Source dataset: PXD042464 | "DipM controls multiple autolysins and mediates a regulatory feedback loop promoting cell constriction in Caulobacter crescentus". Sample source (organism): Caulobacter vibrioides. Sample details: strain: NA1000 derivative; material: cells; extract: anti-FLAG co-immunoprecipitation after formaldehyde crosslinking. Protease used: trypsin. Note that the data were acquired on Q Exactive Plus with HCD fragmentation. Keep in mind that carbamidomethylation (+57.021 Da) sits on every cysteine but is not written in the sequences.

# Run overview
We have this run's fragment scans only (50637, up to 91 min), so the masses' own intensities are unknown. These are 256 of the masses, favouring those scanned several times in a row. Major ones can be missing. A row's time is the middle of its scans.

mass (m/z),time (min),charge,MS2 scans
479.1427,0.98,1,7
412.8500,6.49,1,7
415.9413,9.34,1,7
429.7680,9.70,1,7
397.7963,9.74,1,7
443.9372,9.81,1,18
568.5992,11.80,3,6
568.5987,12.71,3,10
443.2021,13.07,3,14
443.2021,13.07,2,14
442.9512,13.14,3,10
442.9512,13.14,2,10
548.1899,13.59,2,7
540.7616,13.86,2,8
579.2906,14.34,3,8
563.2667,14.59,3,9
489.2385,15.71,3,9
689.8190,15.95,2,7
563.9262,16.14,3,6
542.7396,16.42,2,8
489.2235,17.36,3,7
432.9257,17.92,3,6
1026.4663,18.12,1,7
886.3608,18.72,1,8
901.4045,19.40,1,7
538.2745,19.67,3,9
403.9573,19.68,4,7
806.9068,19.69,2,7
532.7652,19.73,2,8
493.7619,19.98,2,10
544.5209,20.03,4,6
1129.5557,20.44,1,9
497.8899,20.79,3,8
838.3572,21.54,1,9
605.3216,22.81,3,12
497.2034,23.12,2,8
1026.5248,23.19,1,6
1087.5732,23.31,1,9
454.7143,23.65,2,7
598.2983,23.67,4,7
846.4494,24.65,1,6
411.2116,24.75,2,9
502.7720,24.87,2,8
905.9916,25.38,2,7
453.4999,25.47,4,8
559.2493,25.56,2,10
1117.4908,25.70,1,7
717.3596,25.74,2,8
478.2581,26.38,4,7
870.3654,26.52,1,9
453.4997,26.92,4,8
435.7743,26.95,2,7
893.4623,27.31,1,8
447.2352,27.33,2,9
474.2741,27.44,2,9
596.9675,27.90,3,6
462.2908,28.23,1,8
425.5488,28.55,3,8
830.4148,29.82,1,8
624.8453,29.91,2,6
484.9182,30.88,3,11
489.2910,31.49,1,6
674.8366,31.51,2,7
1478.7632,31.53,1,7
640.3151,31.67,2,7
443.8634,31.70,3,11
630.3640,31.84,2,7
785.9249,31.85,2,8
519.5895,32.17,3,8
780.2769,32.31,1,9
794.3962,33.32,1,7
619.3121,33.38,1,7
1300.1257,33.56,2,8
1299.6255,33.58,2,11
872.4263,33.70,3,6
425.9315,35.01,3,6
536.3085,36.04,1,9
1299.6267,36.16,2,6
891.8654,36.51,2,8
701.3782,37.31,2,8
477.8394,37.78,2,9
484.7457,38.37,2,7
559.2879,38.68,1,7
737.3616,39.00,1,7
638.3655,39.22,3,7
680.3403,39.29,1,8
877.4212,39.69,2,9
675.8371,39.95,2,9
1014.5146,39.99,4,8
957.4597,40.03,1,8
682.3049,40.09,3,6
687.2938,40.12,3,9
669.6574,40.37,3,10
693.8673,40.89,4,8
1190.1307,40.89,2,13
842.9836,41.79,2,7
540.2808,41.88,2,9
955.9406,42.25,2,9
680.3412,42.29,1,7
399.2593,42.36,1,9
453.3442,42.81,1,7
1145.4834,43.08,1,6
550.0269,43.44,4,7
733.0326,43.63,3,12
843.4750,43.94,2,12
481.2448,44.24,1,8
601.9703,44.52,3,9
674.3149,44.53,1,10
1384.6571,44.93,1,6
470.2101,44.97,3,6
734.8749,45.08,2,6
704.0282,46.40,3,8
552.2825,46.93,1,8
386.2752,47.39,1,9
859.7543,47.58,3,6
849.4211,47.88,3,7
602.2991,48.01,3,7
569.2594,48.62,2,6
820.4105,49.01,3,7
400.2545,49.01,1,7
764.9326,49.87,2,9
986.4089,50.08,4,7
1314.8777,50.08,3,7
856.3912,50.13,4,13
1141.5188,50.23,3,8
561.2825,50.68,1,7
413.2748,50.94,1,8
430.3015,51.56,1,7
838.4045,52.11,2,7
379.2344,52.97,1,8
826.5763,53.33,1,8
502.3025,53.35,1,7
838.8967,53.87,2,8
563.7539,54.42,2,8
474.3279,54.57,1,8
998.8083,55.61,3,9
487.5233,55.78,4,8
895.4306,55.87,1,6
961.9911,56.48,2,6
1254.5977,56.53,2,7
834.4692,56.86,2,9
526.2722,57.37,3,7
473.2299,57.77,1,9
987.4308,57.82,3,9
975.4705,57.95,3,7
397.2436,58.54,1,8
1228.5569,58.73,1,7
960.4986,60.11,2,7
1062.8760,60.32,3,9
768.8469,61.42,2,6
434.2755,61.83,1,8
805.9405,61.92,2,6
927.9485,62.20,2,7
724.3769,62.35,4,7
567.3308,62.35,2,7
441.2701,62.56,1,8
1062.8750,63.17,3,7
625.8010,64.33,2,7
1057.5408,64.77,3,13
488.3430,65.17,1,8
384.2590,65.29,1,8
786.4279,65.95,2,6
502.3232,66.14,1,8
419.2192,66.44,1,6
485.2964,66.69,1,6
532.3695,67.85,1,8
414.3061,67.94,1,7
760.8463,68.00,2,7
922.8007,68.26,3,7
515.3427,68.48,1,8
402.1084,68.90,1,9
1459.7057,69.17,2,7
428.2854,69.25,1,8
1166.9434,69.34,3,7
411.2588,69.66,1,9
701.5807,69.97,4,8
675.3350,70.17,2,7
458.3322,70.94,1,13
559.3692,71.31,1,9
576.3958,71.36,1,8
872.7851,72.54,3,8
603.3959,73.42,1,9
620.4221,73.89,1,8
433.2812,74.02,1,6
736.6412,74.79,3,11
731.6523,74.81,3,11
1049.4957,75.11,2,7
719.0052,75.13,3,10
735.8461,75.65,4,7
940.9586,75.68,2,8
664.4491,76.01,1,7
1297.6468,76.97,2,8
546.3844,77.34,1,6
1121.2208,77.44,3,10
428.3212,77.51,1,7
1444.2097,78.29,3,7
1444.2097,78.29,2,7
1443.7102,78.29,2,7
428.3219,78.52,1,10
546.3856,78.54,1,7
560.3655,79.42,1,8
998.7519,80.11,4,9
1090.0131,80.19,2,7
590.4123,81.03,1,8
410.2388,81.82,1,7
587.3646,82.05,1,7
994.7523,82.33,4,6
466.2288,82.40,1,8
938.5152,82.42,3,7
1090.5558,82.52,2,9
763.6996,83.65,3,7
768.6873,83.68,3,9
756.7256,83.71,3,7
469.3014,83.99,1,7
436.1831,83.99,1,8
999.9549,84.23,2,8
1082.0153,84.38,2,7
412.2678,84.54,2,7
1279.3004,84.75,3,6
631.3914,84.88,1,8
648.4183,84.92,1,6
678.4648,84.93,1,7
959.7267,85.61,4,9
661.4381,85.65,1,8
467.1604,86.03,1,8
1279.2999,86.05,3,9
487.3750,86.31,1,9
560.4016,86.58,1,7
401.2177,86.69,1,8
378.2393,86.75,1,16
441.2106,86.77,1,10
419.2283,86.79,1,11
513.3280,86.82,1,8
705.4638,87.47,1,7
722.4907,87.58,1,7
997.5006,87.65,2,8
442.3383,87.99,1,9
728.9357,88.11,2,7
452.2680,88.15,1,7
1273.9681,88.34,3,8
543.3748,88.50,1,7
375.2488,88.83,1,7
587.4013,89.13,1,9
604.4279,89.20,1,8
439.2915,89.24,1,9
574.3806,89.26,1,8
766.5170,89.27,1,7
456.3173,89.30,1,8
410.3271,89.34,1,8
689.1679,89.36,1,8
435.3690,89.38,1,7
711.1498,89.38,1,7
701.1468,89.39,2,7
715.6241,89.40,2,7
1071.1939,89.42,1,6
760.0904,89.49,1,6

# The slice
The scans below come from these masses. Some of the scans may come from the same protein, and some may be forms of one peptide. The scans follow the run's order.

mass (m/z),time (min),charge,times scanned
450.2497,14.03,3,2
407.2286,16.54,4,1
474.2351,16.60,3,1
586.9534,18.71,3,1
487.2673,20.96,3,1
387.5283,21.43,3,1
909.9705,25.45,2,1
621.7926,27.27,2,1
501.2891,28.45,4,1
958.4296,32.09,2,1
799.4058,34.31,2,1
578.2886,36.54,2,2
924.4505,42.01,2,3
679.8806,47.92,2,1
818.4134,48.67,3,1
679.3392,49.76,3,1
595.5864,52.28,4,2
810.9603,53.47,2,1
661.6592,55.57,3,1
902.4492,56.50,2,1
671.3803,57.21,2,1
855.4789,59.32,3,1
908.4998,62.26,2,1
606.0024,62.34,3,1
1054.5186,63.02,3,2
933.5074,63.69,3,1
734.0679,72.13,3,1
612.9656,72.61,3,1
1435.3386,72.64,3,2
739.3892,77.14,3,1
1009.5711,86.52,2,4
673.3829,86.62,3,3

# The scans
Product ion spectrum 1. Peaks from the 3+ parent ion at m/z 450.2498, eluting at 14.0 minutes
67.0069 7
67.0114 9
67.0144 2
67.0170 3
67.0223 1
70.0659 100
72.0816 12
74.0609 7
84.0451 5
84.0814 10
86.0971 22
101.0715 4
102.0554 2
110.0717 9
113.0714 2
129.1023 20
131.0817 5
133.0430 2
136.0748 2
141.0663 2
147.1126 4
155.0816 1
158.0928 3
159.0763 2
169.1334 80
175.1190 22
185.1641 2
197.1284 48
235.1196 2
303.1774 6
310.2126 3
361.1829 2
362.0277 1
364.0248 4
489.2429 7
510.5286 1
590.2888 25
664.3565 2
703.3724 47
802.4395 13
Peak labels: no ion series assigned
Putative peptide: unidentified

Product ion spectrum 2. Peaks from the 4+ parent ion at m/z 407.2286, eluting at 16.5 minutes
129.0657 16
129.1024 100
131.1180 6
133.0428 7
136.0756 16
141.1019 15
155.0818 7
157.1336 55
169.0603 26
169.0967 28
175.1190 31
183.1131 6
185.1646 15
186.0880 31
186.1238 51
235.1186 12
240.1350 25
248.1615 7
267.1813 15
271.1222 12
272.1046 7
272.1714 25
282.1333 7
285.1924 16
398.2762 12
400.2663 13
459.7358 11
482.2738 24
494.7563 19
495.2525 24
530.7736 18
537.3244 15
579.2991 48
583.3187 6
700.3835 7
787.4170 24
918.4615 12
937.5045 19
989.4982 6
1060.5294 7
Peak labels:
m/z 175.1190: y1 +R
m/z 272.1714: y2 +P
m/z 400.2663: y3 +K
m/z 537.3244: y4 +H
m/z 700.3835: y5 +Y
m/z 787.4170: y6 +S
m/z 918.4615: y7 +M
m/z 459.7358: y7++
m/z 989.4982: y8 +A
m/z 495.2525: y8++
m/z 1060.5294: y9 +A
m/z 530.7736: y9++
m/z 579.2991: y10++ +P
m/z 157.1336: a2
m/z 240.1350: int PAA
m/z 285.1924: int GKV
m/z 398.2762: int LGKV
m/z 136.0756: immonium Y
Putative peptide: ALGKVPAAMSYHKPR (almost certain, 99%)

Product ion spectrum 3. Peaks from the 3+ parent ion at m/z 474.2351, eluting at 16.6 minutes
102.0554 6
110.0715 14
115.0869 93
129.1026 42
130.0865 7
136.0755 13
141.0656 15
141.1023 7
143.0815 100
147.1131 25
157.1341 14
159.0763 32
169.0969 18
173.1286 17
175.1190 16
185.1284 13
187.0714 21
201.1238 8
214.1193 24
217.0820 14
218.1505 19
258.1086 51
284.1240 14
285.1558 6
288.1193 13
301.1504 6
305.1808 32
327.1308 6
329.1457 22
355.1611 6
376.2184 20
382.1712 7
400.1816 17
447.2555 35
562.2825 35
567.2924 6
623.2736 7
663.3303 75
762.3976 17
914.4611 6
Peak labels:
m/z 147.1131: y1 +K
m/z 218.1505: y2 +A
m/z 305.1808: y3 +S
m/z 376.2184: y4 +A
m/z 447.2555: y5 +A
m/z 562.2825: y6 +D
m/z 663.3303: y7 +T
m/z 762.3976: y8 +V
m/z 143.0815: b2 +AA
m/z 214.1193: b3 +A
m/z 285.1558: b4 +A
m/z 400.1816: b5 +D
m/z 129.1026: y1-H2O
m/z 130.0865: y1-NH3
m/z 201.1238: y2-NH3
m/z 382.1712: b5-H2O
m/z 115.0869: a2
m/z 141.0656: int AS-H2O
m/z 159.0763: int AS
m/z 187.0714: int AD
m/z 217.0820: int TD
m/z 258.1086: int AAD
m/z 288.1193: int TDA
m/z 301.1504: int AASA
m/z 329.1457: int AAAD
Putative peptide: AAAADASTVTDAASAK (almost certain, 99%)

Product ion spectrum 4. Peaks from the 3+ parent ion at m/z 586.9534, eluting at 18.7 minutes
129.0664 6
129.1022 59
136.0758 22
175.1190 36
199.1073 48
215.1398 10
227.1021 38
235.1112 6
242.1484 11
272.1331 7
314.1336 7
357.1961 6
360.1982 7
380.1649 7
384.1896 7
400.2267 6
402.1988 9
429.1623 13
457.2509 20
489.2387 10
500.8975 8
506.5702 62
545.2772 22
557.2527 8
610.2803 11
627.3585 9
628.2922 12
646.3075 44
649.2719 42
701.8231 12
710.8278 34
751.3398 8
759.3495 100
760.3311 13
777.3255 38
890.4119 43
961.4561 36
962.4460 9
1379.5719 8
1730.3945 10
Peak labels:
m/z 175.1190: y1 +R
m/z 360.1982: y3 +AN
m/z 489.2387: y4 +E
m/z 649.2719: y5 +C
m/z 777.3255: y6 +Q
m/z 890.4119: y7 +I
m/z 961.4561: y8 +A
m/z 545.2772: y9++ +K
m/z 646.3075: y11++ +SD
m/z 710.8278: y12++ +E
m/z 759.3495: y13++ +P
m/z 506.5702: y13+++
m/z 129.0664: b2 +AG
m/z 242.1484: b3 +I
m/z 272.1331: y2-NH3
m/z 380.1649: y6-H2O++
m/z 701.8231: y12-H2O++
m/z 199.1073: int PE-CO
m/z 227.1021: int PE
m/z 314.1336: int PES
m/z 402.1988: int SDKA
m/z 429.1623: int PESD
m/z 557.2527: int PESDK
m/z 628.2922: int PESDKA
Putative peptide: AGIPESDKAIQCEANR (almost certain, 99%)

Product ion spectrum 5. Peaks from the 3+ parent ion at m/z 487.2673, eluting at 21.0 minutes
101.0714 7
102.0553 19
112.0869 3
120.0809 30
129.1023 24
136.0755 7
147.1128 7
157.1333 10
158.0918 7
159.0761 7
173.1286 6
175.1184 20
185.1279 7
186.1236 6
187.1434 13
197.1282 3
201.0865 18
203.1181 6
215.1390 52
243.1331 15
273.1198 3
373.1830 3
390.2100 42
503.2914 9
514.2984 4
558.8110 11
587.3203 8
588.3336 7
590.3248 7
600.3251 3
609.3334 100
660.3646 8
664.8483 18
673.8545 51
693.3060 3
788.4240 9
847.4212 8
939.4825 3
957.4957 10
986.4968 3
Peak labels:
m/z 175.1184: y1 +R
m/z 390.2100: y4 +GGT
m/z 503.2914: y5 +L
m/z 590.3248: y6 +S
m/z 847.4212: y9 +GEA
m/z 558.8110: y11++ +IR
m/z 609.3334: y12++ +T
m/z 673.8545: y13++ +E
m/z 243.1331: b2 +LE
m/z 957.4957: b9
m/z 158.0918: y1-NH3
m/z 373.1830: y4-NH3
m/z 986.4968: y10-NH3
m/z 600.3251: y12-H2O++
m/z 664.8483: y13-H2O++
m/z 939.4825: b9-H2O
m/z 215.1390: a2
m/z 159.0761: int AS
m/z 201.0865: int EA
m/z 102.0553: immonium E
m/z 112.0869: immonium R-NH3
Putative peptide: LETIRGEASLGGTR (almost certain, 99%)

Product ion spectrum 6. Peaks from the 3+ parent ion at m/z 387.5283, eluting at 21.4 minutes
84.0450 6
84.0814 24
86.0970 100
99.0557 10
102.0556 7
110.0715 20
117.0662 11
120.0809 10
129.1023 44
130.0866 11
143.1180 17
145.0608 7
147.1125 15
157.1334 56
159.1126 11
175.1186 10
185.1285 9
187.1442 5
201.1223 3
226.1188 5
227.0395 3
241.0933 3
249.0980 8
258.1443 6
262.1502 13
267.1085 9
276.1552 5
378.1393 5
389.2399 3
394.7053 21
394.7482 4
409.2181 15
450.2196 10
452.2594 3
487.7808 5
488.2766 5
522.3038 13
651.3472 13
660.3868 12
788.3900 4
Peak labels:
m/z 175.1186: y1 +R
m/z 409.2181: y3 +SF
m/z 522.3038: y4 +I
m/z 651.3472: y5 +E
m/z 394.7053: y6++ +H
m/z 145.0608: b2 +GS
m/z 450.2196: y7-H2O++
m/z 226.1188: b3-H2O
m/z 117.0662: a2
m/z 201.1223: int IS
m/z 249.0980: int EH-H2O
m/z 267.1085: int EH
m/z 84.0450: immonium E-H2O
m/z 86.0970: immonium L/I
m/z 102.0556: immonium E
m/z 110.0715: immonium H
m/z 120.0809: immonium F
Putative peptide: GSVEHEISFR (almost certain, 98%)

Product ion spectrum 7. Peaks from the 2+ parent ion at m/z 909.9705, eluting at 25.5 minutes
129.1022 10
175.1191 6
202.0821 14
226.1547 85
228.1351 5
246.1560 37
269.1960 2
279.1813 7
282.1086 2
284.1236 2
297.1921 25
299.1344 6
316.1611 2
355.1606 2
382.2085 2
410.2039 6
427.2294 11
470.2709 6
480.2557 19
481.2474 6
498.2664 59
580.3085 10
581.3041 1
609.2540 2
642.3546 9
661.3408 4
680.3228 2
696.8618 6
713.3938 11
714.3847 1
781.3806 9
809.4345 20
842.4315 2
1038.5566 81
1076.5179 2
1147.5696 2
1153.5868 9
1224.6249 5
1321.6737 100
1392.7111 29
Peak labels:
m/z 175.1191: y1 +R
m/z 246.1560: y2 +A
m/z 642.3546: y6
m/z 713.3938: y7 +A
m/z 842.4315: y8 +E
m/z 1038.5566: y10 +PV
m/z 1153.5868: y11 +D
m/z 1224.6249: y12 +A
m/z 1321.6737: y13 +P
m/z 661.3408: y13++
m/z 1392.7111: y14 +A
m/z 696.8618: y14++
m/z 809.4345: y16++ +PK
m/z 202.0821: b2 +SN
m/z 299.1344: b3 +P
m/z 427.2294: b4 +K
m/z 498.2664: b5 +A
m/z 781.3806: b8 +PAD
m/z 282.1086: b3-NH3
m/z 410.2039: b4-NH3
m/z 480.2557: b5-H2O
m/z 470.2709: a5
m/z 226.1547: int PK
m/z 284.1236: int PAD
m/z 297.1921: int PKA
m/z 355.1606: int APAD
m/z 580.3085: int PKAPAD
Putative peptide: SNPKAPADPVEAPAIDAR (almost certain, 99%)

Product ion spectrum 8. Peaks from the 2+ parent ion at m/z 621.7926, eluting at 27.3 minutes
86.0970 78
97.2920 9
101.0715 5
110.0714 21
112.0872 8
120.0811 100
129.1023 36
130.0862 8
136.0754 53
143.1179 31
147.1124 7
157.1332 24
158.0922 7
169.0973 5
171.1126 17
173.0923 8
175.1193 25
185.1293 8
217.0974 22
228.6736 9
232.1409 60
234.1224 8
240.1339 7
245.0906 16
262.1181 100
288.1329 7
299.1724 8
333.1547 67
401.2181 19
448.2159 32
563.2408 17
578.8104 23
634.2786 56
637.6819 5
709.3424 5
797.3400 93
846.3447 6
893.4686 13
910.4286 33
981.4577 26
Peak labels:
m/z 175.1193: y1 +R
m/z 232.1409: y2 +G
m/z 448.2159: y4 +TD
m/z 563.2408: y5 +D
m/z 634.2786: y6 +A
m/z 797.3400: y7 +Y
m/z 910.4286: y8 +L
m/z 981.4577: y9 +A
m/z 262.1181: b2 +FN
m/z 333.1547: b3 +A
m/z 158.0922: y1-NH3
m/z 245.0906: b2-NH3
m/z 234.1224: a2
m/z 157.1332: int AL-CO
m/z 185.1293: int AL
m/z 299.1724: int NAL
m/z 86.0970: immonium L/I
m/z 112.0872: immonium R-NH3
m/z 120.0811: immonium F
m/z 136.0754: immonium Y
Putative peptide: FNALYADTDGR (almost certain, 99%)

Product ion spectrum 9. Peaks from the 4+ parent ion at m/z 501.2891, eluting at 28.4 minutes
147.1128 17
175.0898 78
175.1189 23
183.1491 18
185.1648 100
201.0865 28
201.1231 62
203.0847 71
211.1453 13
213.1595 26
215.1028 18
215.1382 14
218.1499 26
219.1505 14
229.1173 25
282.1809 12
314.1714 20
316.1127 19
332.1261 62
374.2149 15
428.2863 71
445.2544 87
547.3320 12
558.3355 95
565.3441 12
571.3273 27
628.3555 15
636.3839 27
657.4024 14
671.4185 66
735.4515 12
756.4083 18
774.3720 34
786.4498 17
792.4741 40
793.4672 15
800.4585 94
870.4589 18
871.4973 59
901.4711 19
Peak labels:
m/z 147.1128: y1 +K
m/z 218.1499: y2 +A
m/z 428.2863: y4 +PL
m/z 565.3441: y5 +H
m/z 636.3839: y6 +A
m/z 735.4515: y7 +V
m/z 792.4741: y8 +G
m/z 213.1595: b2 +IV
m/z 201.1231: y2-NH3
m/z 185.1648: a2
m/z 282.1809: int PLA
Putative peptide: IVFGRPIGQNQGVAHPLAK (highly likely, 90%)
Further peaks fit a co-eluting peptide: MAELLAQAR (2+, m/z 501.77): y1 175.1189, b2 203.0847, b3 332.1261, y3 374.2149, y4 445.2544, y5 558.3355, y6 671.4185, y7 800.4585, y8 871.4973

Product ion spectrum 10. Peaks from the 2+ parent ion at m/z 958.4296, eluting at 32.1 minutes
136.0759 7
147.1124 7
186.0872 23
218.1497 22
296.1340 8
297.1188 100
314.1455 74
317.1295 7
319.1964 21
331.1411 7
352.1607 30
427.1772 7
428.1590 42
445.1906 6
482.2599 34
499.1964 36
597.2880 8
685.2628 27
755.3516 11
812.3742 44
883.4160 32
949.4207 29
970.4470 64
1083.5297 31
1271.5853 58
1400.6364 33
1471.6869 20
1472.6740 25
Peak labels:
m/z 147.1124: y1 +K
m/z 218.1497: y2 +A
m/z 319.1964: y3 +T
m/z 482.2599: y4 +Y
m/z 597.2880: y5 +D
m/z 755.3516: y7 +GT
m/z 812.3742: y8 +G
m/z 883.4160: y9 +A
m/z 970.4470: y10 +S
m/z 1083.5297: y11 +L
m/z 1271.5853: y13 +GM
m/z 1400.6364: y14 +E
m/z 186.0872: b2 +QG
m/z 314.1455: b3 +Q
m/z 445.1906: b4 +M
m/z 296.1340: b3-H2O
m/z 297.1188: b3-NH3
m/z 427.1772: b4-H2O
m/z 428.1590: b4-NH3
m/z 499.1964: b5-NH3
m/z 685.2628: b7-NH3
m/z 949.4207: p-H2O++
m/z 317.1295: int GQM
m/z 331.1411: int QMA
m/z 136.0759: immonium Y
Putative peptide: QGQMAEGMLSAGGTDYTAK (almost certain, 99%)

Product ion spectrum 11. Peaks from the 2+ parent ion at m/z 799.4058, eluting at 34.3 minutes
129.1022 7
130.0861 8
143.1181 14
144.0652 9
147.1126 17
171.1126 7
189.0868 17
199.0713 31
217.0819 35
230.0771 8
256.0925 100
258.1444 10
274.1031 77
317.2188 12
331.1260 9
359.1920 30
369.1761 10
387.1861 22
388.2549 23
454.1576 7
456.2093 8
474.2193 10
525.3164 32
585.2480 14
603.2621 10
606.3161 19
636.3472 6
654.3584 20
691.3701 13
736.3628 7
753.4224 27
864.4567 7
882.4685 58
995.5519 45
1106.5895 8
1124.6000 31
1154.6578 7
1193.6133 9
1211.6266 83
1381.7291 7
Peak labels:
m/z 147.1126: y1 +K
m/z 317.2188: y3 +GL
m/z 388.2549: y4 +A
m/z 525.3164: y5 +H
m/z 654.3584: y6 +E
m/z 753.4224: y7 +V
m/z 882.4685: y8 +E
m/z 995.5519: y9 +I
m/z 1124.6000: y10 +E
m/z 1211.6266: y11 +S
m/z 606.3161: y11++
m/z 1381.7291: y13 +GL
m/z 691.3701: y13++
m/z 217.0819: b2 +DT
m/z 274.1031: b3 +G
m/z 387.1861: b4 +L
m/z 474.2193: b5 +S
m/z 603.2621: b6 +E
m/z 129.1022: y1-H2O
m/z 130.0861: y1-NH3
m/z 636.3472: y6-H2O
m/z 864.4567: y8-H2O
m/z 1106.5895: y10-H2O
m/z 1193.6133: y11-H2O
m/z 199.0713: b2-H2O
m/z 256.0925: b3-H2O
m/z 369.1761: b4-H2O
m/z 456.2093: b5-H2O
m/z 585.2480: b6-H2O
m/z 189.0868: a2
m/z 359.1920: a4
m/z 143.1181: int GL-CO
m/z 171.1126: int GL
m/z 258.1444: int GLS
Putative peptide: DTGLSEIEVEHAGLK (almost certain, 99%)

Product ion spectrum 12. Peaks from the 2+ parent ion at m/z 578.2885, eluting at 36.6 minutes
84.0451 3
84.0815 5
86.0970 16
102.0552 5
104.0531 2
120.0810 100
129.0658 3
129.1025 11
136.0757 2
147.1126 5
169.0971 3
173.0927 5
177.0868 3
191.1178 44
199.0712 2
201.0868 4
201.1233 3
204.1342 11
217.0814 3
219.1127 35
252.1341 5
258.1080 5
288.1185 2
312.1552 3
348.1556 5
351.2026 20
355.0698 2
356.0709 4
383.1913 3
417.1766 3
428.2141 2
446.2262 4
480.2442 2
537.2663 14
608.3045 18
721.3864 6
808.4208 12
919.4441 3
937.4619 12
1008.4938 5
Peak labels:
m/z 147.1126: y1 +K
m/z 204.1342: y2 +G
m/z 351.2026: y3 +F
m/z 480.2442: y4 +E
m/z 537.2663: y5 +G
m/z 608.3045: y6 +A
m/z 721.3864: y7 +L
m/z 808.4208: y8 +S
m/z 937.4619: y9 +E
m/z 1008.4938: y10 +A
m/z 219.1127: b2 +FA
m/z 348.1556: b3 +E
m/z 129.1025: y1-H2O
m/z 919.4441: y9-H2O
m/z 417.1766: b4-H2O
m/z 191.1178: a2
m/z 129.0658: int AG
m/z 173.0927: int AE-CO
m/z 199.0712: int ES-H2O
m/z 201.0868: int AE
m/z 201.1233: int SL
m/z 217.0814: int ES
m/z 258.1080: int AGE
m/z 288.1185: int AES
m/z 84.0451: immonium E-H2O
m/z 84.0815: immonium K-NH3
m/z 86.0970: immonium L/I
m/z 102.0552: immonium E
m/z 120.0810: immonium F
Putative peptide: FAESLAGEFGK (almost certain, 99%)

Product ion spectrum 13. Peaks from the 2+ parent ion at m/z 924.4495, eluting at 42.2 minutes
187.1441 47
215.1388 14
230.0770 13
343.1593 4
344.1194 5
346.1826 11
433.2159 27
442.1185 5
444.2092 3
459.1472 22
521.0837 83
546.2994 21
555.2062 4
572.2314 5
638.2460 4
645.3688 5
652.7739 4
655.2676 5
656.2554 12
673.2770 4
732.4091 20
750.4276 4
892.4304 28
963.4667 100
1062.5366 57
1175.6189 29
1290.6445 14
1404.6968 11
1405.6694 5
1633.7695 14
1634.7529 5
Peak labels:
m/z 346.1826: y3 +GNR
m/z 433.2159: y4 +S
m/z 546.2994: y5 +L
m/z 645.3688: y6 +V
m/z 892.4304: y8 +CS
m/z 963.4667: y9 +A
m/z 1062.5366: y10 +V
m/z 1175.6189: y11 +L
m/z 1290.6445: y12 +D
m/z 1404.6968: y13 +N
m/z 1633.7695: y15 +ND
m/z 215.1388: b2 +TI
m/z 444.2092: b4 +ND
m/z 673.2770: b6 +ND
m/z 655.2676: b6-H2O
m/z 656.2554: b6-NH3
m/z 187.1441: a2
m/z 230.0770: int ND
m/z 343.1593: int IND
m/z 344.1194: int NDN
m/z 459.1472: int NDND
Putative peptide: TINDNDLVACSVLSGNR (almost certain, 99%)

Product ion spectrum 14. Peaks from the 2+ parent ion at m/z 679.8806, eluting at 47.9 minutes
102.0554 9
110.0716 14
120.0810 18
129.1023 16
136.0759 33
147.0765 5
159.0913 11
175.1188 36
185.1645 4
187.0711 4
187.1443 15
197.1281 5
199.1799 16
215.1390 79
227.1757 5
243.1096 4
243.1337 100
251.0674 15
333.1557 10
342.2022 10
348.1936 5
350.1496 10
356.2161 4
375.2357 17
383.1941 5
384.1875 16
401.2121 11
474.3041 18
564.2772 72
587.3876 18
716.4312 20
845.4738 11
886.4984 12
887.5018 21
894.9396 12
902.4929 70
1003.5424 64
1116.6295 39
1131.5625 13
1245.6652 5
Peak labels:
m/z 175.1188: y1 +R
m/z 375.2357: y3 +SI
m/z 474.3041: y4 +V
m/z 587.3876: y5 +I
m/z 716.4312: y6 +E
m/z 845.4738: y7 +E
m/z 902.4929: y8 +G
m/z 1003.5424: y9 +T
m/z 1116.6295: y10 +L
m/z 1245.6652: y11 +E
m/z 243.1337: b2 +LE
m/z 356.2161: b3 +L
m/z 215.1390: a2
m/z 187.0711: int GE
m/z 342.2022: int EIV
m/z 102.0554: immonium E
Putative peptide: LELTGEEIVSIR (almost certain, 99%)

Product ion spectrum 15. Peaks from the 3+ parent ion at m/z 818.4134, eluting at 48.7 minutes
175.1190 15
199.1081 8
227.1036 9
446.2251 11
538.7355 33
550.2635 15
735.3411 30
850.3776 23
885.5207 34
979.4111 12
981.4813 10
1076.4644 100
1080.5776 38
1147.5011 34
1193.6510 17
Peak labels:
m/z 175.1190: y1 +R
m/z 550.2635: y4 +PYD
m/z 735.3411: y7 +GGA
m/z 979.4111: y9 +ED
m/z 1076.4644: y10 +P
m/z 538.7355: y10++
m/z 1147.5011: y11 +A
m/z 1080.5776: b12
m/z 1193.6510: b13 +L
m/z 199.1081: int PE-CO
m/z 227.1036: int PE
Putative peptide: GAKPGDLVDAGVLIAPEDGGAPYDR (highly likely, 90%)

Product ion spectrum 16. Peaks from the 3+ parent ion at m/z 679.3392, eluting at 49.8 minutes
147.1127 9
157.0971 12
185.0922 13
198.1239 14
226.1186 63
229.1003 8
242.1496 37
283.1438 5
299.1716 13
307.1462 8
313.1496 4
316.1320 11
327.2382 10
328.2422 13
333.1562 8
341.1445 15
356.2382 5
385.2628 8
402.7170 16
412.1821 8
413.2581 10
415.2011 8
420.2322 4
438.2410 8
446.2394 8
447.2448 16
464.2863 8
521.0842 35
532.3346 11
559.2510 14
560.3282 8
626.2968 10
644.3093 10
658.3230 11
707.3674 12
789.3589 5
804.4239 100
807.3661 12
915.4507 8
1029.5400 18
Peak labels:
m/z 147.1127: y1 +K
m/z 464.2863: y4 +AFV
m/z 707.3674: y7 +GAD
m/z 804.4239: y8 +P
m/z 402.7170: y8++
m/z 1029.5400: y10 +PQ
m/z 185.0922: b2 +SP
m/z 316.1320: b3 +M
m/z 415.2011: b4 +V
m/z 644.3093: b7 +GTA
m/z 807.3661: b8 +Y
m/z 915.4507: y9-NH3
m/z 626.2968: b7-H2O
m/z 789.3589: b8-H2O
m/z 157.0971: a2
m/z 198.1239: int PQ-CO
m/z 226.1186: int PQ
m/z 229.1003: int PM
m/z 313.1496: int SPQ
m/z 341.1445: int PGAD
m/z 412.1821: int PGADA
m/z 559.2510: int PGADAF
Putative peptide: SPMVGTAYLSPQPGADAFVK (highly likely, 90%)

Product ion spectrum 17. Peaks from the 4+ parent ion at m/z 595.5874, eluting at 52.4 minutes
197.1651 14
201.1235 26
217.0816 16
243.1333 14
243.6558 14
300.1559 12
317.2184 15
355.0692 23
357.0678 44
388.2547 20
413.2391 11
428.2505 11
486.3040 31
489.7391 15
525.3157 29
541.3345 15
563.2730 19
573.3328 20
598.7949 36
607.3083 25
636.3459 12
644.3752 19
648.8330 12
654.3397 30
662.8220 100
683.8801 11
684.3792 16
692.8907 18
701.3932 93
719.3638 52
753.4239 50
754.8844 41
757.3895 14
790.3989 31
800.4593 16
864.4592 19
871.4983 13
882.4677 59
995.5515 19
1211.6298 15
Relative to scan 11, this peptide measures about 781.52 Da heavier. The peaks in common include that scan's y3, y4, y5, y7, y8, y9 and y11.
Peak labels:
m/z 317.2184: y3 +GLK
m/z 388.2547: y4 +A
m/z 525.3157: y5 +H
m/z 753.4239: y7 +VE
m/z 882.4677: y8 +E
m/z 995.5515: y9 +I
m/z 1211.6298: y11 +SE
m/z 428.2505: b4
m/z 541.3345: b5 +I
m/z 692.8907: b13++
m/z 636.3459: y6-H2O
m/z 864.4592: y8-H2O
m/z 654.3397: y12-NH3++
m/z 790.3989: y15-H2O++
m/z 683.8801: b13-H2O++
m/z 684.3792: b13-NH3++
m/z 300.1559: int LAD
m/z 413.2391: int LADI
Putative peptide: KLADILKDTGLSEIEVEHAGLK (highly likely, 90%)
Further peaks fit a co-eluting peptide: LRDADAAAGHFAQIAAVGASPITR (4+, m/z 595.57): y4 486.3040, y5 573.3328, y6 644.3752, y7 701.3932, y8 800.4593, y9 871.4983

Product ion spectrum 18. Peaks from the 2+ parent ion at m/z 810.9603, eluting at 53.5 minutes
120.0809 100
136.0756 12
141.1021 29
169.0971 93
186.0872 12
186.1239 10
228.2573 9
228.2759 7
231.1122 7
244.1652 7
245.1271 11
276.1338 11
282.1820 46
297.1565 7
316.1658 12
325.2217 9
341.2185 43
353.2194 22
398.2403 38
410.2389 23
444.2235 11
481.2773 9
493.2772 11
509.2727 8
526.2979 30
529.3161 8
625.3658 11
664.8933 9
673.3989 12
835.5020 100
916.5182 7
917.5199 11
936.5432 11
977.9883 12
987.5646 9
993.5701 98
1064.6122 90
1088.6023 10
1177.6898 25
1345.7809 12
Peak labels:
m/z 244.1652: y2 +PK
m/z 341.2185: y3 +P
m/z 398.2403: y4 +G
m/z 526.2979: y5 +Q
m/z 625.3658: y6 +V
m/z 835.5020: y8 +PL
m/z 936.5432: y9 +T
m/z 993.5701: y10 +G
m/z 1064.6122: y11 +A
m/z 1177.6898: y12 +L
m/z 1345.7809: y14 +PA
m/z 673.3989: y14++
m/z 276.1338: b3 +GAF
m/z 444.2235: b5 +PA
m/z 509.2727: y5-NH3
m/z 141.1021: int PA-CO
m/z 169.0971: int PA
m/z 186.0872: int QG
m/z 245.1271: int FP
m/z 282.1820: int PAL
m/z 316.1658: int AFP
m/z 353.2194: int PALA
m/z 410.2389: int PALAG
m/z 120.0809: immonium F
Putative peptide: GAFPALAGTPLVQGPPK (almost certain, 99%)

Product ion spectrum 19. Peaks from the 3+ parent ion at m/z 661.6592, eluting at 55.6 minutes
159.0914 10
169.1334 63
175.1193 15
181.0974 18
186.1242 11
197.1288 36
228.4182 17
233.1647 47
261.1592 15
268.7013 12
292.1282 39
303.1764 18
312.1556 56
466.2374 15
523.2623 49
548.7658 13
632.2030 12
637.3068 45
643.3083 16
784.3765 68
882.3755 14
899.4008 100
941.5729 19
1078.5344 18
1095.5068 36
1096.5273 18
Peak labels:
m/z 175.1193: y1 +R
m/z 303.1764: y3 +GA
m/z 466.2374: y4 +Y
m/z 523.2623: y5 +G
m/z 637.3068: y6 +N
m/z 784.3765: y7 +F
m/z 899.4008: y8 +D
m/z 1095.5068: y10 +PV
m/z 261.1592: b2 +FL
m/z 882.3755: y8-NH3
m/z 643.3083: b6-NH3
m/z 233.1647: a2
m/z 169.1334: int PV-CO
m/z 197.1288: int PV
m/z 292.1282: int YGA
m/z 312.1556: int PVD
Putative peptide: FLIDNGVEPVDFNGYGAR (almost certain, 99%)

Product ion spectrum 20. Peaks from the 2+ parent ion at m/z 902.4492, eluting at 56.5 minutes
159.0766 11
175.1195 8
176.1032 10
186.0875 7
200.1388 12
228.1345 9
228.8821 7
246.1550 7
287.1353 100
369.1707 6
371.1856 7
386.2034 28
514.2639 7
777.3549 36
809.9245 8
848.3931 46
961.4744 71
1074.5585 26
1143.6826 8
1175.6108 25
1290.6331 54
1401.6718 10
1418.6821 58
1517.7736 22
Peak labels:
m/z 175.1195: y1 +R
m/z 246.1550: y2 +A
m/z 777.3549: y6
m/z 848.3931: y7 +A
m/z 961.4744: y8 +L
m/z 1074.5585: y9 +L
m/z 1175.6108: y10 +T
m/z 1290.6331: y11 +D
m/z 1418.6821: y12 +Q
m/z 1517.7736: y13 +V
m/z 159.0766: b2 +TG
m/z 287.1353: b3 +Q
m/z 386.2034: b4 +V
m/z 514.2639: b5 +Q
m/z 1401.6718: y12-NH3
m/z 369.1707: b4-NH3
m/z 186.0875: int GQ
m/z 200.1388: int QV-CO
m/z 228.1345: int QV
Putative peptide: TGQVQDTLLACLEEAR (almost certain, 99%)

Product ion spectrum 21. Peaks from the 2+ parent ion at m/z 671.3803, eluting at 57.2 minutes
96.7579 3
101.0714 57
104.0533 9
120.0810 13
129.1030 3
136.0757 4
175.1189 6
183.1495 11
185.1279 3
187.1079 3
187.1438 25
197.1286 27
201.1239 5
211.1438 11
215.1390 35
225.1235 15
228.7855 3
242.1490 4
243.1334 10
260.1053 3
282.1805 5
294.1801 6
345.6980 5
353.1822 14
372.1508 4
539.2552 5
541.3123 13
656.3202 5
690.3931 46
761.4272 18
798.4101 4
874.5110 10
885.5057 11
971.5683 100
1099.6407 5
Peak labels:
m/z 175.1189: y1 +R
m/z 690.3931: y6
m/z 345.6980: y6++
m/z 761.4272: y7 +A
m/z 874.5110: y8 +L
m/z 971.5683: y9 +P
m/z 1099.6407: y10 +Q
m/z 243.1334: b2 +EI
m/z 541.3123: y10-H2O++
m/z 225.1235: b2-H2O
m/z 353.1822: b3-H2O
m/z 215.1390: a2
m/z 183.1495: int PL-CO
m/z 185.1279: int LA
m/z 211.1438: int PL
m/z 242.1490: int IQ
m/z 282.1805: int PLA
m/z 101.0714: immonium Q
m/z 120.0810: immonium F
Putative peptide: EIQPLAPFLASR (almost certain, 99%)

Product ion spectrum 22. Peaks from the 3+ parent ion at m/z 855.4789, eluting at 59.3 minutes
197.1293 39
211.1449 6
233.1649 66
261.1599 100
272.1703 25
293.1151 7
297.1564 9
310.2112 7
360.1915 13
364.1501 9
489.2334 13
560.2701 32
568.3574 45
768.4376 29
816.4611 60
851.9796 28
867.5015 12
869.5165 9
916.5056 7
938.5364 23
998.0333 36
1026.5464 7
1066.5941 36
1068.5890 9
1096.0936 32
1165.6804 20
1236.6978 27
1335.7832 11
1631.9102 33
Peak labels:
m/z 272.1703: y2 +PR
m/z 568.3574: y5 +PAK
m/z 768.4376: y7 +AE
m/z 867.5015: y8 +V
m/z 938.5364: y9 +A
m/z 1066.5941: y10 +Q
m/z 1165.6804: y11 +V
m/z 1236.6978: y12 +A
m/z 1335.7832: y13 +V
m/z 1631.9102: y17
m/z 816.4611: y17++
m/z 851.9796: y18++ +A
m/z 916.5056: y19++ +E
m/z 998.0333: y20++ +Y
m/z 1096.0936: y22++ +PV
m/z 261.1599: b2 +IF
m/z 233.1649: a2
m/z 197.1293: int PV
m/z 211.1449: int LP
m/z 297.1564: int APAG
m/z 310.2112: int LPV
m/z 360.1915: int PVY
m/z 364.1501: int YEA
m/z 489.2334: int PVYE
m/z 560.2701: int PVYEA
Putative peptide: IFLPVYEAPAGAVAVQAVAEPAKPR (almost certain, 99%)

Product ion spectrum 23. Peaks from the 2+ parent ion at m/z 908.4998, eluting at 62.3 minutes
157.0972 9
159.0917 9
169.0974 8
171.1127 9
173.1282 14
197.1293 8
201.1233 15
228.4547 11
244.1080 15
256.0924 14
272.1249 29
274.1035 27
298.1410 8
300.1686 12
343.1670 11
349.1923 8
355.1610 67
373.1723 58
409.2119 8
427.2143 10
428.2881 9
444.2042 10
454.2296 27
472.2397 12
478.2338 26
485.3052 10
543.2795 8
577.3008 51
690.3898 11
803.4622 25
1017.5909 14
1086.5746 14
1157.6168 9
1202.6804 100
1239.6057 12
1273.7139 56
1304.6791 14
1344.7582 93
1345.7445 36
Peak labels:
m/z 349.1923: y3 +AMK
m/z 478.2338: y4 +E
m/z 577.3008: y5 +V
m/z 690.3898: y6 +I
m/z 803.4622: y7 +L
m/z 1017.5909: y9 +TL
m/z 1202.6804: y11 +GQ
m/z 1273.7139: y12 +A
m/z 1344.7582: y13 +A
m/z 157.0972: b2 +VG
m/z 272.1249: b3 +D
m/z 373.1723: b4 +T
m/z 472.2397: b5 +V
m/z 543.2795: b6 +A
m/z 355.1610: b4-H2O
m/z 454.2296: b5-H2O
m/z 171.1127: int VA
m/z 173.1282: int TV-CO
m/z 201.1233: int TV
m/z 256.0924: int GDT-H2O
m/z 274.1035: int GDT
Putative peptide: VGDTVAAGQTLLIVEAMK (almost certain, 99%)
Further peaks fit a co-eluting peptide: WGVVAFASSLDQAGPIAK (2+, m/z 908.99): b2 244.1080, y4 428.2881, y5 485.3052, y11 1086.5746, y12 1157.6168, y13 1304.6791

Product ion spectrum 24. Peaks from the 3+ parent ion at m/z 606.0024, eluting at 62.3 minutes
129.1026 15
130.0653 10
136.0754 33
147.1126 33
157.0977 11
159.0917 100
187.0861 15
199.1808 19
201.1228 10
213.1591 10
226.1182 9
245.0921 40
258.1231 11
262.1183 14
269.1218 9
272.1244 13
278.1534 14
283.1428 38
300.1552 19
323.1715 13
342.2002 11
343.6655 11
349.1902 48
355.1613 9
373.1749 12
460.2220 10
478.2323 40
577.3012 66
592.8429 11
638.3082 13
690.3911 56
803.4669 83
The same neutral mass as scan 23, at another charge and at about the same time. The peaks in common include scan 23's b2, b3, b4, y3, y4, y5, y6 and y7.
Peak labels:
m/z 147.1126: y1 +K
m/z 278.1534: y2 +M
m/z 349.1902: y3 +A
m/z 478.2323: y4 +E
m/z 577.3012: y5 +V
m/z 690.3911: y6 +I
m/z 803.4669: y7 +L
m/z 157.0977: b2 +VG
m/z 272.1244: b3 +D
m/z 373.1749: b4 +T
m/z 460.2220: y4-H2O
m/z 592.8429: y11-H2O++
m/z 355.1613: b4-H2O
m/z 129.1026: a2
m/z 201.1228: int TV
m/z 213.1591: int IV
m/z 300.1552: int VEA
m/z 342.2002: int IVE
Putative peptide: VGDTVAAGQTLLIVEAMK (almost certain, 99%)

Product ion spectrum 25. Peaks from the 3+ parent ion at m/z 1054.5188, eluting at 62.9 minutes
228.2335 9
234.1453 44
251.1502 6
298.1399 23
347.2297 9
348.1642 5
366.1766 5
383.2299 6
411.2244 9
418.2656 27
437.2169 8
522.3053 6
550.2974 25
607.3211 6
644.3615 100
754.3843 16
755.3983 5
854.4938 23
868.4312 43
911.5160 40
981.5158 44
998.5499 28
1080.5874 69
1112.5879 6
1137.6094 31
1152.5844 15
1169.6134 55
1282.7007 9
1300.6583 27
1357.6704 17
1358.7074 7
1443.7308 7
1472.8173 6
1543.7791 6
Peak labels:
m/z 234.1453: y2 +SK
m/z 347.2297: y3 +I
m/z 418.2656: y4 +A
m/z 644.3615: y6 +PE
m/z 854.4938: y8 +PL
m/z 911.5160: y9 +G
m/z 998.5499: y10 +S
m/z 1112.5879: y11 +N
m/z 1169.6134: y12 +G
m/z 1282.7007: y13 +I
m/z 1543.7791: y15 +TC
m/z 251.1502: b2 +HL
m/z 366.1766: b3 +D
m/z 437.2169: b4 +A
m/z 550.2974: b5 +L
m/z 607.3211: b6 +G
m/z 754.3843: b7 +F
m/z 868.4312: b8 +N
m/z 981.5158: b9 +L
m/z 1080.5874: b10 +V
m/z 1137.6094: b11 +G
m/z 1300.6583: b12 +Y
m/z 1357.6704: b13 +G
m/z 1152.5844: y12-NH3
m/z 348.1642: b3-H2O
m/z 522.3053: a5
m/z 298.1399: int PEA
m/z 411.2244: int LPEA
Putative peptide: HLDALGFNLVGYGCTTCIGNSGPLPEAISK (almost certain, 99%)

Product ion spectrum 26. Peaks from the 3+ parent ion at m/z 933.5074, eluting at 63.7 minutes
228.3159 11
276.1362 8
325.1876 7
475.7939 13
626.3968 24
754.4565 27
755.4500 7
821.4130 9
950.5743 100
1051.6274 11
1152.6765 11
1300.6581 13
Peak labels:
m/z 626.3968: y6
m/z 754.4565: y8 +GA
m/z 950.5743: y10 +PV
m/z 475.7939: y10++
m/z 1051.6274: y11 +T
m/z 1152.6765: y12 +T
m/z 1300.6581: b13
m/z 276.1362: int FQ
m/z 325.1876: int PVGA
Putative peptide: GRLGLSSGLWTGDFQATTPVGAPLGAIR (about even, 60%)

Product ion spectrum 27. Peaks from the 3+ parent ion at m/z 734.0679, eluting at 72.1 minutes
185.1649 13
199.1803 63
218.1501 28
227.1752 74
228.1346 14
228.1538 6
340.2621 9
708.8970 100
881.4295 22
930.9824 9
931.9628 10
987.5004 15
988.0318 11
Peak labels:
m/z 218.1501: y2 +AK
m/z 708.8970: y13++
m/z 881.4295: y16++ +DDD
m/z 930.9824: y17++ +V
m/z 987.5004: y18++ +I
m/z 227.1752: b2 +IL
m/z 340.2621: b3 +I
m/z 199.1803: a2
Putative peptide: ILIVDDDPGIRDVVSDFLAK (highly likely, 90%)

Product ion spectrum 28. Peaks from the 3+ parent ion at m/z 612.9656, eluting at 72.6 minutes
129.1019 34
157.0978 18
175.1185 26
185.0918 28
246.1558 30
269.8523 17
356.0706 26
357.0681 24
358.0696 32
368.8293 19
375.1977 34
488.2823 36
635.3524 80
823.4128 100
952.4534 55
Peak labels:
m/z 175.1185: y1 +R
m/z 246.1558: y2 +A
m/z 375.1977: y3 +E
m/z 488.2823: y4 +L
m/z 635.3524: y5 +F
m/z 823.4128: y7 +GM
m/z 952.4534: y8 +E
Putative peptide: AANDELASLEGMFLEAR (highly likely, 90%)

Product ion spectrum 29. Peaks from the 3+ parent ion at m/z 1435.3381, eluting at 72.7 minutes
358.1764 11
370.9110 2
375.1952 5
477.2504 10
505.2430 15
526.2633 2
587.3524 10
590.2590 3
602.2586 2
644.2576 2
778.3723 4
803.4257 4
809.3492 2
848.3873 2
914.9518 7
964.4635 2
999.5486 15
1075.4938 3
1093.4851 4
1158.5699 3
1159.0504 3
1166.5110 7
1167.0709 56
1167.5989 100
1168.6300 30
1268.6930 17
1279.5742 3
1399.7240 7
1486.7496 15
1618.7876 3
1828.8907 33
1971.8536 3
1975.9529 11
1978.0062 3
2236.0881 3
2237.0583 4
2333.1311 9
Peak labels:
m/z 375.1952: y3 +EAR
m/z 587.3524: y5 +IV
m/z 803.4257: y7 +TD
m/z 999.5486: y9 +PV
m/z 1268.6930: y12 +TPA
m/z 1399.7240: y13 +M
m/z 1486.7496: y14 +S
m/z 1828.8907: y17 +PNM
m/z 914.9518: y17++
m/z 1975.9529: y18 +F
m/z 2236.0881: y20 +PY
m/z 2333.1311: y21 +P
m/z 1167.0709: y21++
m/z 778.3723: b8
m/z 964.4635: b9 +W
m/z 1093.4851: b10 +E
m/z 1279.5742: b12 +AD
m/z 1971.8536: b18
m/z 358.1764: y3-NH3
m/z 1158.5699: y21-NH3++
m/z 526.2633: b6-H2O
m/z 1075.4938: b10-H2O
m/z 505.2430: int YVQN
Putative peptide: VTGGQTYAWEADSTYVQNPPYFPNMSMTPAPVTDIVEAR (highly likely, 90%)

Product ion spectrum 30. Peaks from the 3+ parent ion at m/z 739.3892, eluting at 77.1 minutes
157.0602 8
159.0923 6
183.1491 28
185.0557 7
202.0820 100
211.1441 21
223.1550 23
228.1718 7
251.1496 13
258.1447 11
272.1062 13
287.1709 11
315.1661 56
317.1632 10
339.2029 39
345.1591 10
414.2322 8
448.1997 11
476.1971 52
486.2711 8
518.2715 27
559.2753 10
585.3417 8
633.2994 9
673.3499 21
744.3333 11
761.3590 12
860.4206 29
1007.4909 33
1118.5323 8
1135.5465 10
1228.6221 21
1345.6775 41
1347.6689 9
Peak labels:
m/z 518.2715: y4
m/z 633.2994: y5 +D
m/z 761.3590: y6 +Q
m/z 860.4206: y7 +V
m/z 1007.4909: y8 +F
m/z 1135.5465: y9 +Q
m/z 1345.6775: y11 +PL
m/z 673.3499: y11++
m/z 202.0820: b2 +SN
m/z 315.1661: b3 +L
m/z 414.2322: b4 +V
m/z 258.1447: y2-NH3
m/z 744.3333: y6-NH3
m/z 1118.5323: y9-NH3
m/z 559.2753: y9-H2O++
m/z 185.0557: b2-NH3
m/z 287.1709: a3
m/z 183.1491: int LP-CO
m/z 211.1441: int LP
m/z 339.2029: int PLQ
m/z 345.1591: int VGMG
m/z 486.2711: int PLQF
m/z 585.3417: int PLQFV
m/z 159.0923: immonium W
Putative peptide: SNLVGMGVLPLQFVQDGWQK (almost certain, 99%)

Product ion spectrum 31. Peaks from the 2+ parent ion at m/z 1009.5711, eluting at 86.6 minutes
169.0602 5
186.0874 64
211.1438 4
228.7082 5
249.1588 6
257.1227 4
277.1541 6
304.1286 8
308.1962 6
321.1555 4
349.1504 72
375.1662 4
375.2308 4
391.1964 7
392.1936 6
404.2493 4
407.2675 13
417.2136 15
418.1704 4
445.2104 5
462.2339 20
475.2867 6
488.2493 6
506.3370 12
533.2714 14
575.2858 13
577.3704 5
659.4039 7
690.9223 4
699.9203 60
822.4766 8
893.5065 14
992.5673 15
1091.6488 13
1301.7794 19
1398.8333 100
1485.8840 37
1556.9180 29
Peak labels:
m/z 404.2493: y4
m/z 475.2867: y5 +A
m/z 659.4039: y7 +AL
m/z 822.4766: y8 +Y
m/z 893.5065: y9 +A
m/z 992.5673: y10 +V
m/z 1091.6488: y11 +V
m/z 1301.7794: y13 +PL
m/z 1398.8333: y14 +P
m/z 699.9203: y14++
m/z 186.0874: b2 +AN
m/z 349.1504: b3 +Y
m/z 462.2339: b4 +L
m/z 533.2714: b5 +A
m/z 169.0602: b2-NH3
m/z 445.2104: b4-NH3
m/z 321.1555: a3
m/z 211.1438: int PL
m/z 249.1588: int YL-CO
m/z 277.1541: int YL
m/z 308.1962: int PPL
m/z 391.1964: int NYL
m/z 407.2675: int PPLV
m/z 577.3704: int PPLVVA
Putative peptide: ANYLASPPLVVAYALAGSLK (almost certain, 99%)

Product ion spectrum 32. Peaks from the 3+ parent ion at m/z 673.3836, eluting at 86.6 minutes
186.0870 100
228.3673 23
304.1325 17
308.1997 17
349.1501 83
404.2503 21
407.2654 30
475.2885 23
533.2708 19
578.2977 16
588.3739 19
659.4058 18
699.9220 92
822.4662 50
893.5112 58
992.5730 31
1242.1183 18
The same neutral mass as scan 31, in a different charge state and at about the same time. The peaks in common include scan 31's b5, y4, y5, y7, y8, y9, y10 and y14++.
Peak labels:
m/z 404.2503: y4
m/z 475.2885: y5 +A
m/z 588.3739: y6 +L
m/z 659.4058: y7 +A
m/z 822.4662: y8 +Y
m/z 893.5112: y9 +A
m/z 992.5730: y10 +V
m/z 699.9220: y14++
m/z 186.0870: b2 +AN
m/z 349.1501: b3 +Y
m/z 533.2708: b5 +LA
m/z 407.2654: int PPLV
Putative peptide: ANYLASPPLVVAYALAGSLK (almost certain, 99%)

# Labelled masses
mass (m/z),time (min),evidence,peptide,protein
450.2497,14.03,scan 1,no label,-
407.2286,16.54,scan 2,ALGKVPAAMSYHKPR,Erythromycin esterase family protein (A0A0H3C6M4)
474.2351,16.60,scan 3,AAAADASTVTDAASAK,Lipoprotein (A0A0H3IXN5)
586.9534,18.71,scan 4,AGIPESDKAIQCEANR,Ribonuclease T2 (A0A0H3C3L9)
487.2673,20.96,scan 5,LETIRGEASLGGTR,DctA-YdbH superfamily protein (A0A0H3CCS4)
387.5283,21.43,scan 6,GSVEHEISFR,acnA
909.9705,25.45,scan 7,SNPKAPADPVEAPAIDAR,Biotin carboxyl carrier protein of acetyl-CoA carboxylase (A0A0H3C9I8)
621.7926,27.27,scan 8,FNALYADTDGR,Poly(A) polymerase/tRNA-nucleotidyltransferase (A0A0H3C6S6)
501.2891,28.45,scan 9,IVFGRPIGQNQGVAHPLAK,Acyl-CoA dehydrogenase (A0A0H3CC12)
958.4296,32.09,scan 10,QGQMAEGMLSAGGTDYTAK,cckA
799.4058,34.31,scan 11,DTGLSEIEVEHAGLK,Biotin carboxyl carrier protein of acetyl-CoA carboxylase (A0A0H3C9I8)
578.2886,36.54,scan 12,FAESLAGEFGK,acnA
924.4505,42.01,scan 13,TINDNDLVACSVLSGNR,acnA
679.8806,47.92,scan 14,LELTGEEIVSIR,acnA
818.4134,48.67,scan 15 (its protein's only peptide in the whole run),GAKPGDLVDAGVLIAPEDGGAPYDR,dnaG (rests on one peptide)
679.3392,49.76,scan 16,SPMVGTAYLSPQPGADAFVK,Biotin carboxyl carrier protein of acetyl-CoA carboxylase (A0A0H3C9I8)
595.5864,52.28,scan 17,KLADILKDTGLSEIEVEHAGLK,Biotin carboxyl carrier protein of acetyl-CoA carboxylase (A0A0H3C9I8)
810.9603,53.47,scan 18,GAFPALAGTPLVQGPPK,Cytochrome c oxidase polypeptide II (A0A0H3C5Q4)
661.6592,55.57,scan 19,FLIDNGVEPVDFNGYGAR,acnA
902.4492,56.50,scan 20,TGQVQDTLLACLEEAR,Erythromycin esterase family protein (A0A0H3C6M4)
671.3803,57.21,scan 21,EIQPLAPFLASR,Erythromycin esterase family protein (A0A0H3C6M4)
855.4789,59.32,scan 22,IFLPVYEAPAGAVAVQAVAEPAKPR,cckA
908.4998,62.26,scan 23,VGDTVAAGQTLLIVEAMK,Biotin carboxyl carrier protein of acetyl-CoA carboxylase (A0A0H3C9I8)
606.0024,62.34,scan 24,VGDTVAAGQTLLIVEAMK,Biotin carboxyl carrier protein of acetyl-CoA carboxylase (A0A0H3C9I8)
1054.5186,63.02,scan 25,HLDALGFNLVGYGCTTCIGNSGPLPEAISK,acnA
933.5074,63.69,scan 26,GRLGLSSGLWTGDFQATTPVGAPLGAIR (uncertain),"DctA-YdbH superfamily protein (A0A0H3CCS4), if the peptide is right"
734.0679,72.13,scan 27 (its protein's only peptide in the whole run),ILIVDDDPGIRDVVSDFLAK,Regulatory protein VirG (A0A0H3C6V8) (rests on one peptide)
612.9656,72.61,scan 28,AANDELASLEGMFLEAR,Oligoendopeptidase F (A0A0H3CEW3)
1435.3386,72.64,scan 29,VTGGQTYAWEADSTYVQNPPYFPNMSMTPAPVTDIVEAR,acnA
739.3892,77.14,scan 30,SNLVGMGVLPLQFVQDGWQK,acnA
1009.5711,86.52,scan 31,ANYLASPPLVVAYALAGSLK,acnA
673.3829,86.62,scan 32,ANYLASPPLVVAYALAGSLK,acnA

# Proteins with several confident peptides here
- Scans 2, 20 and 21: 3 peptides of Erythromycin esterase family protein (CCNA_00910, A0A0H3C6M4). These scans cover residues 120-131, 193-208 and 359-373 of its 396 residues.
- Scans 6, 12, 13, 14, 19, 25, 29, 30, 31 and 32: 9 peptides of Aconitate hydratase (acnA, A0A0H3CE29). These scans cover residues 75-84, 396-406, 489-535, 547-566, 627-665, 694-711 and 806-837 of its 895 residues.
- Scans 7, 11, 16, 17, 23 and 24: 5 peptides of Biotin carboxyl carrier protein of acetyl-CoA carboxylase (CCNA_01960, A0A0H3C9I8). These scans cover residues 2-19, 23-44 and 99-136 of its 170 residues.
- Scans 10 and 22: 2 peptides of histidine kinase (cckA, A0A0H3C8Q4). These scans cover residues 137-155 and 538-562 of its 691 residues.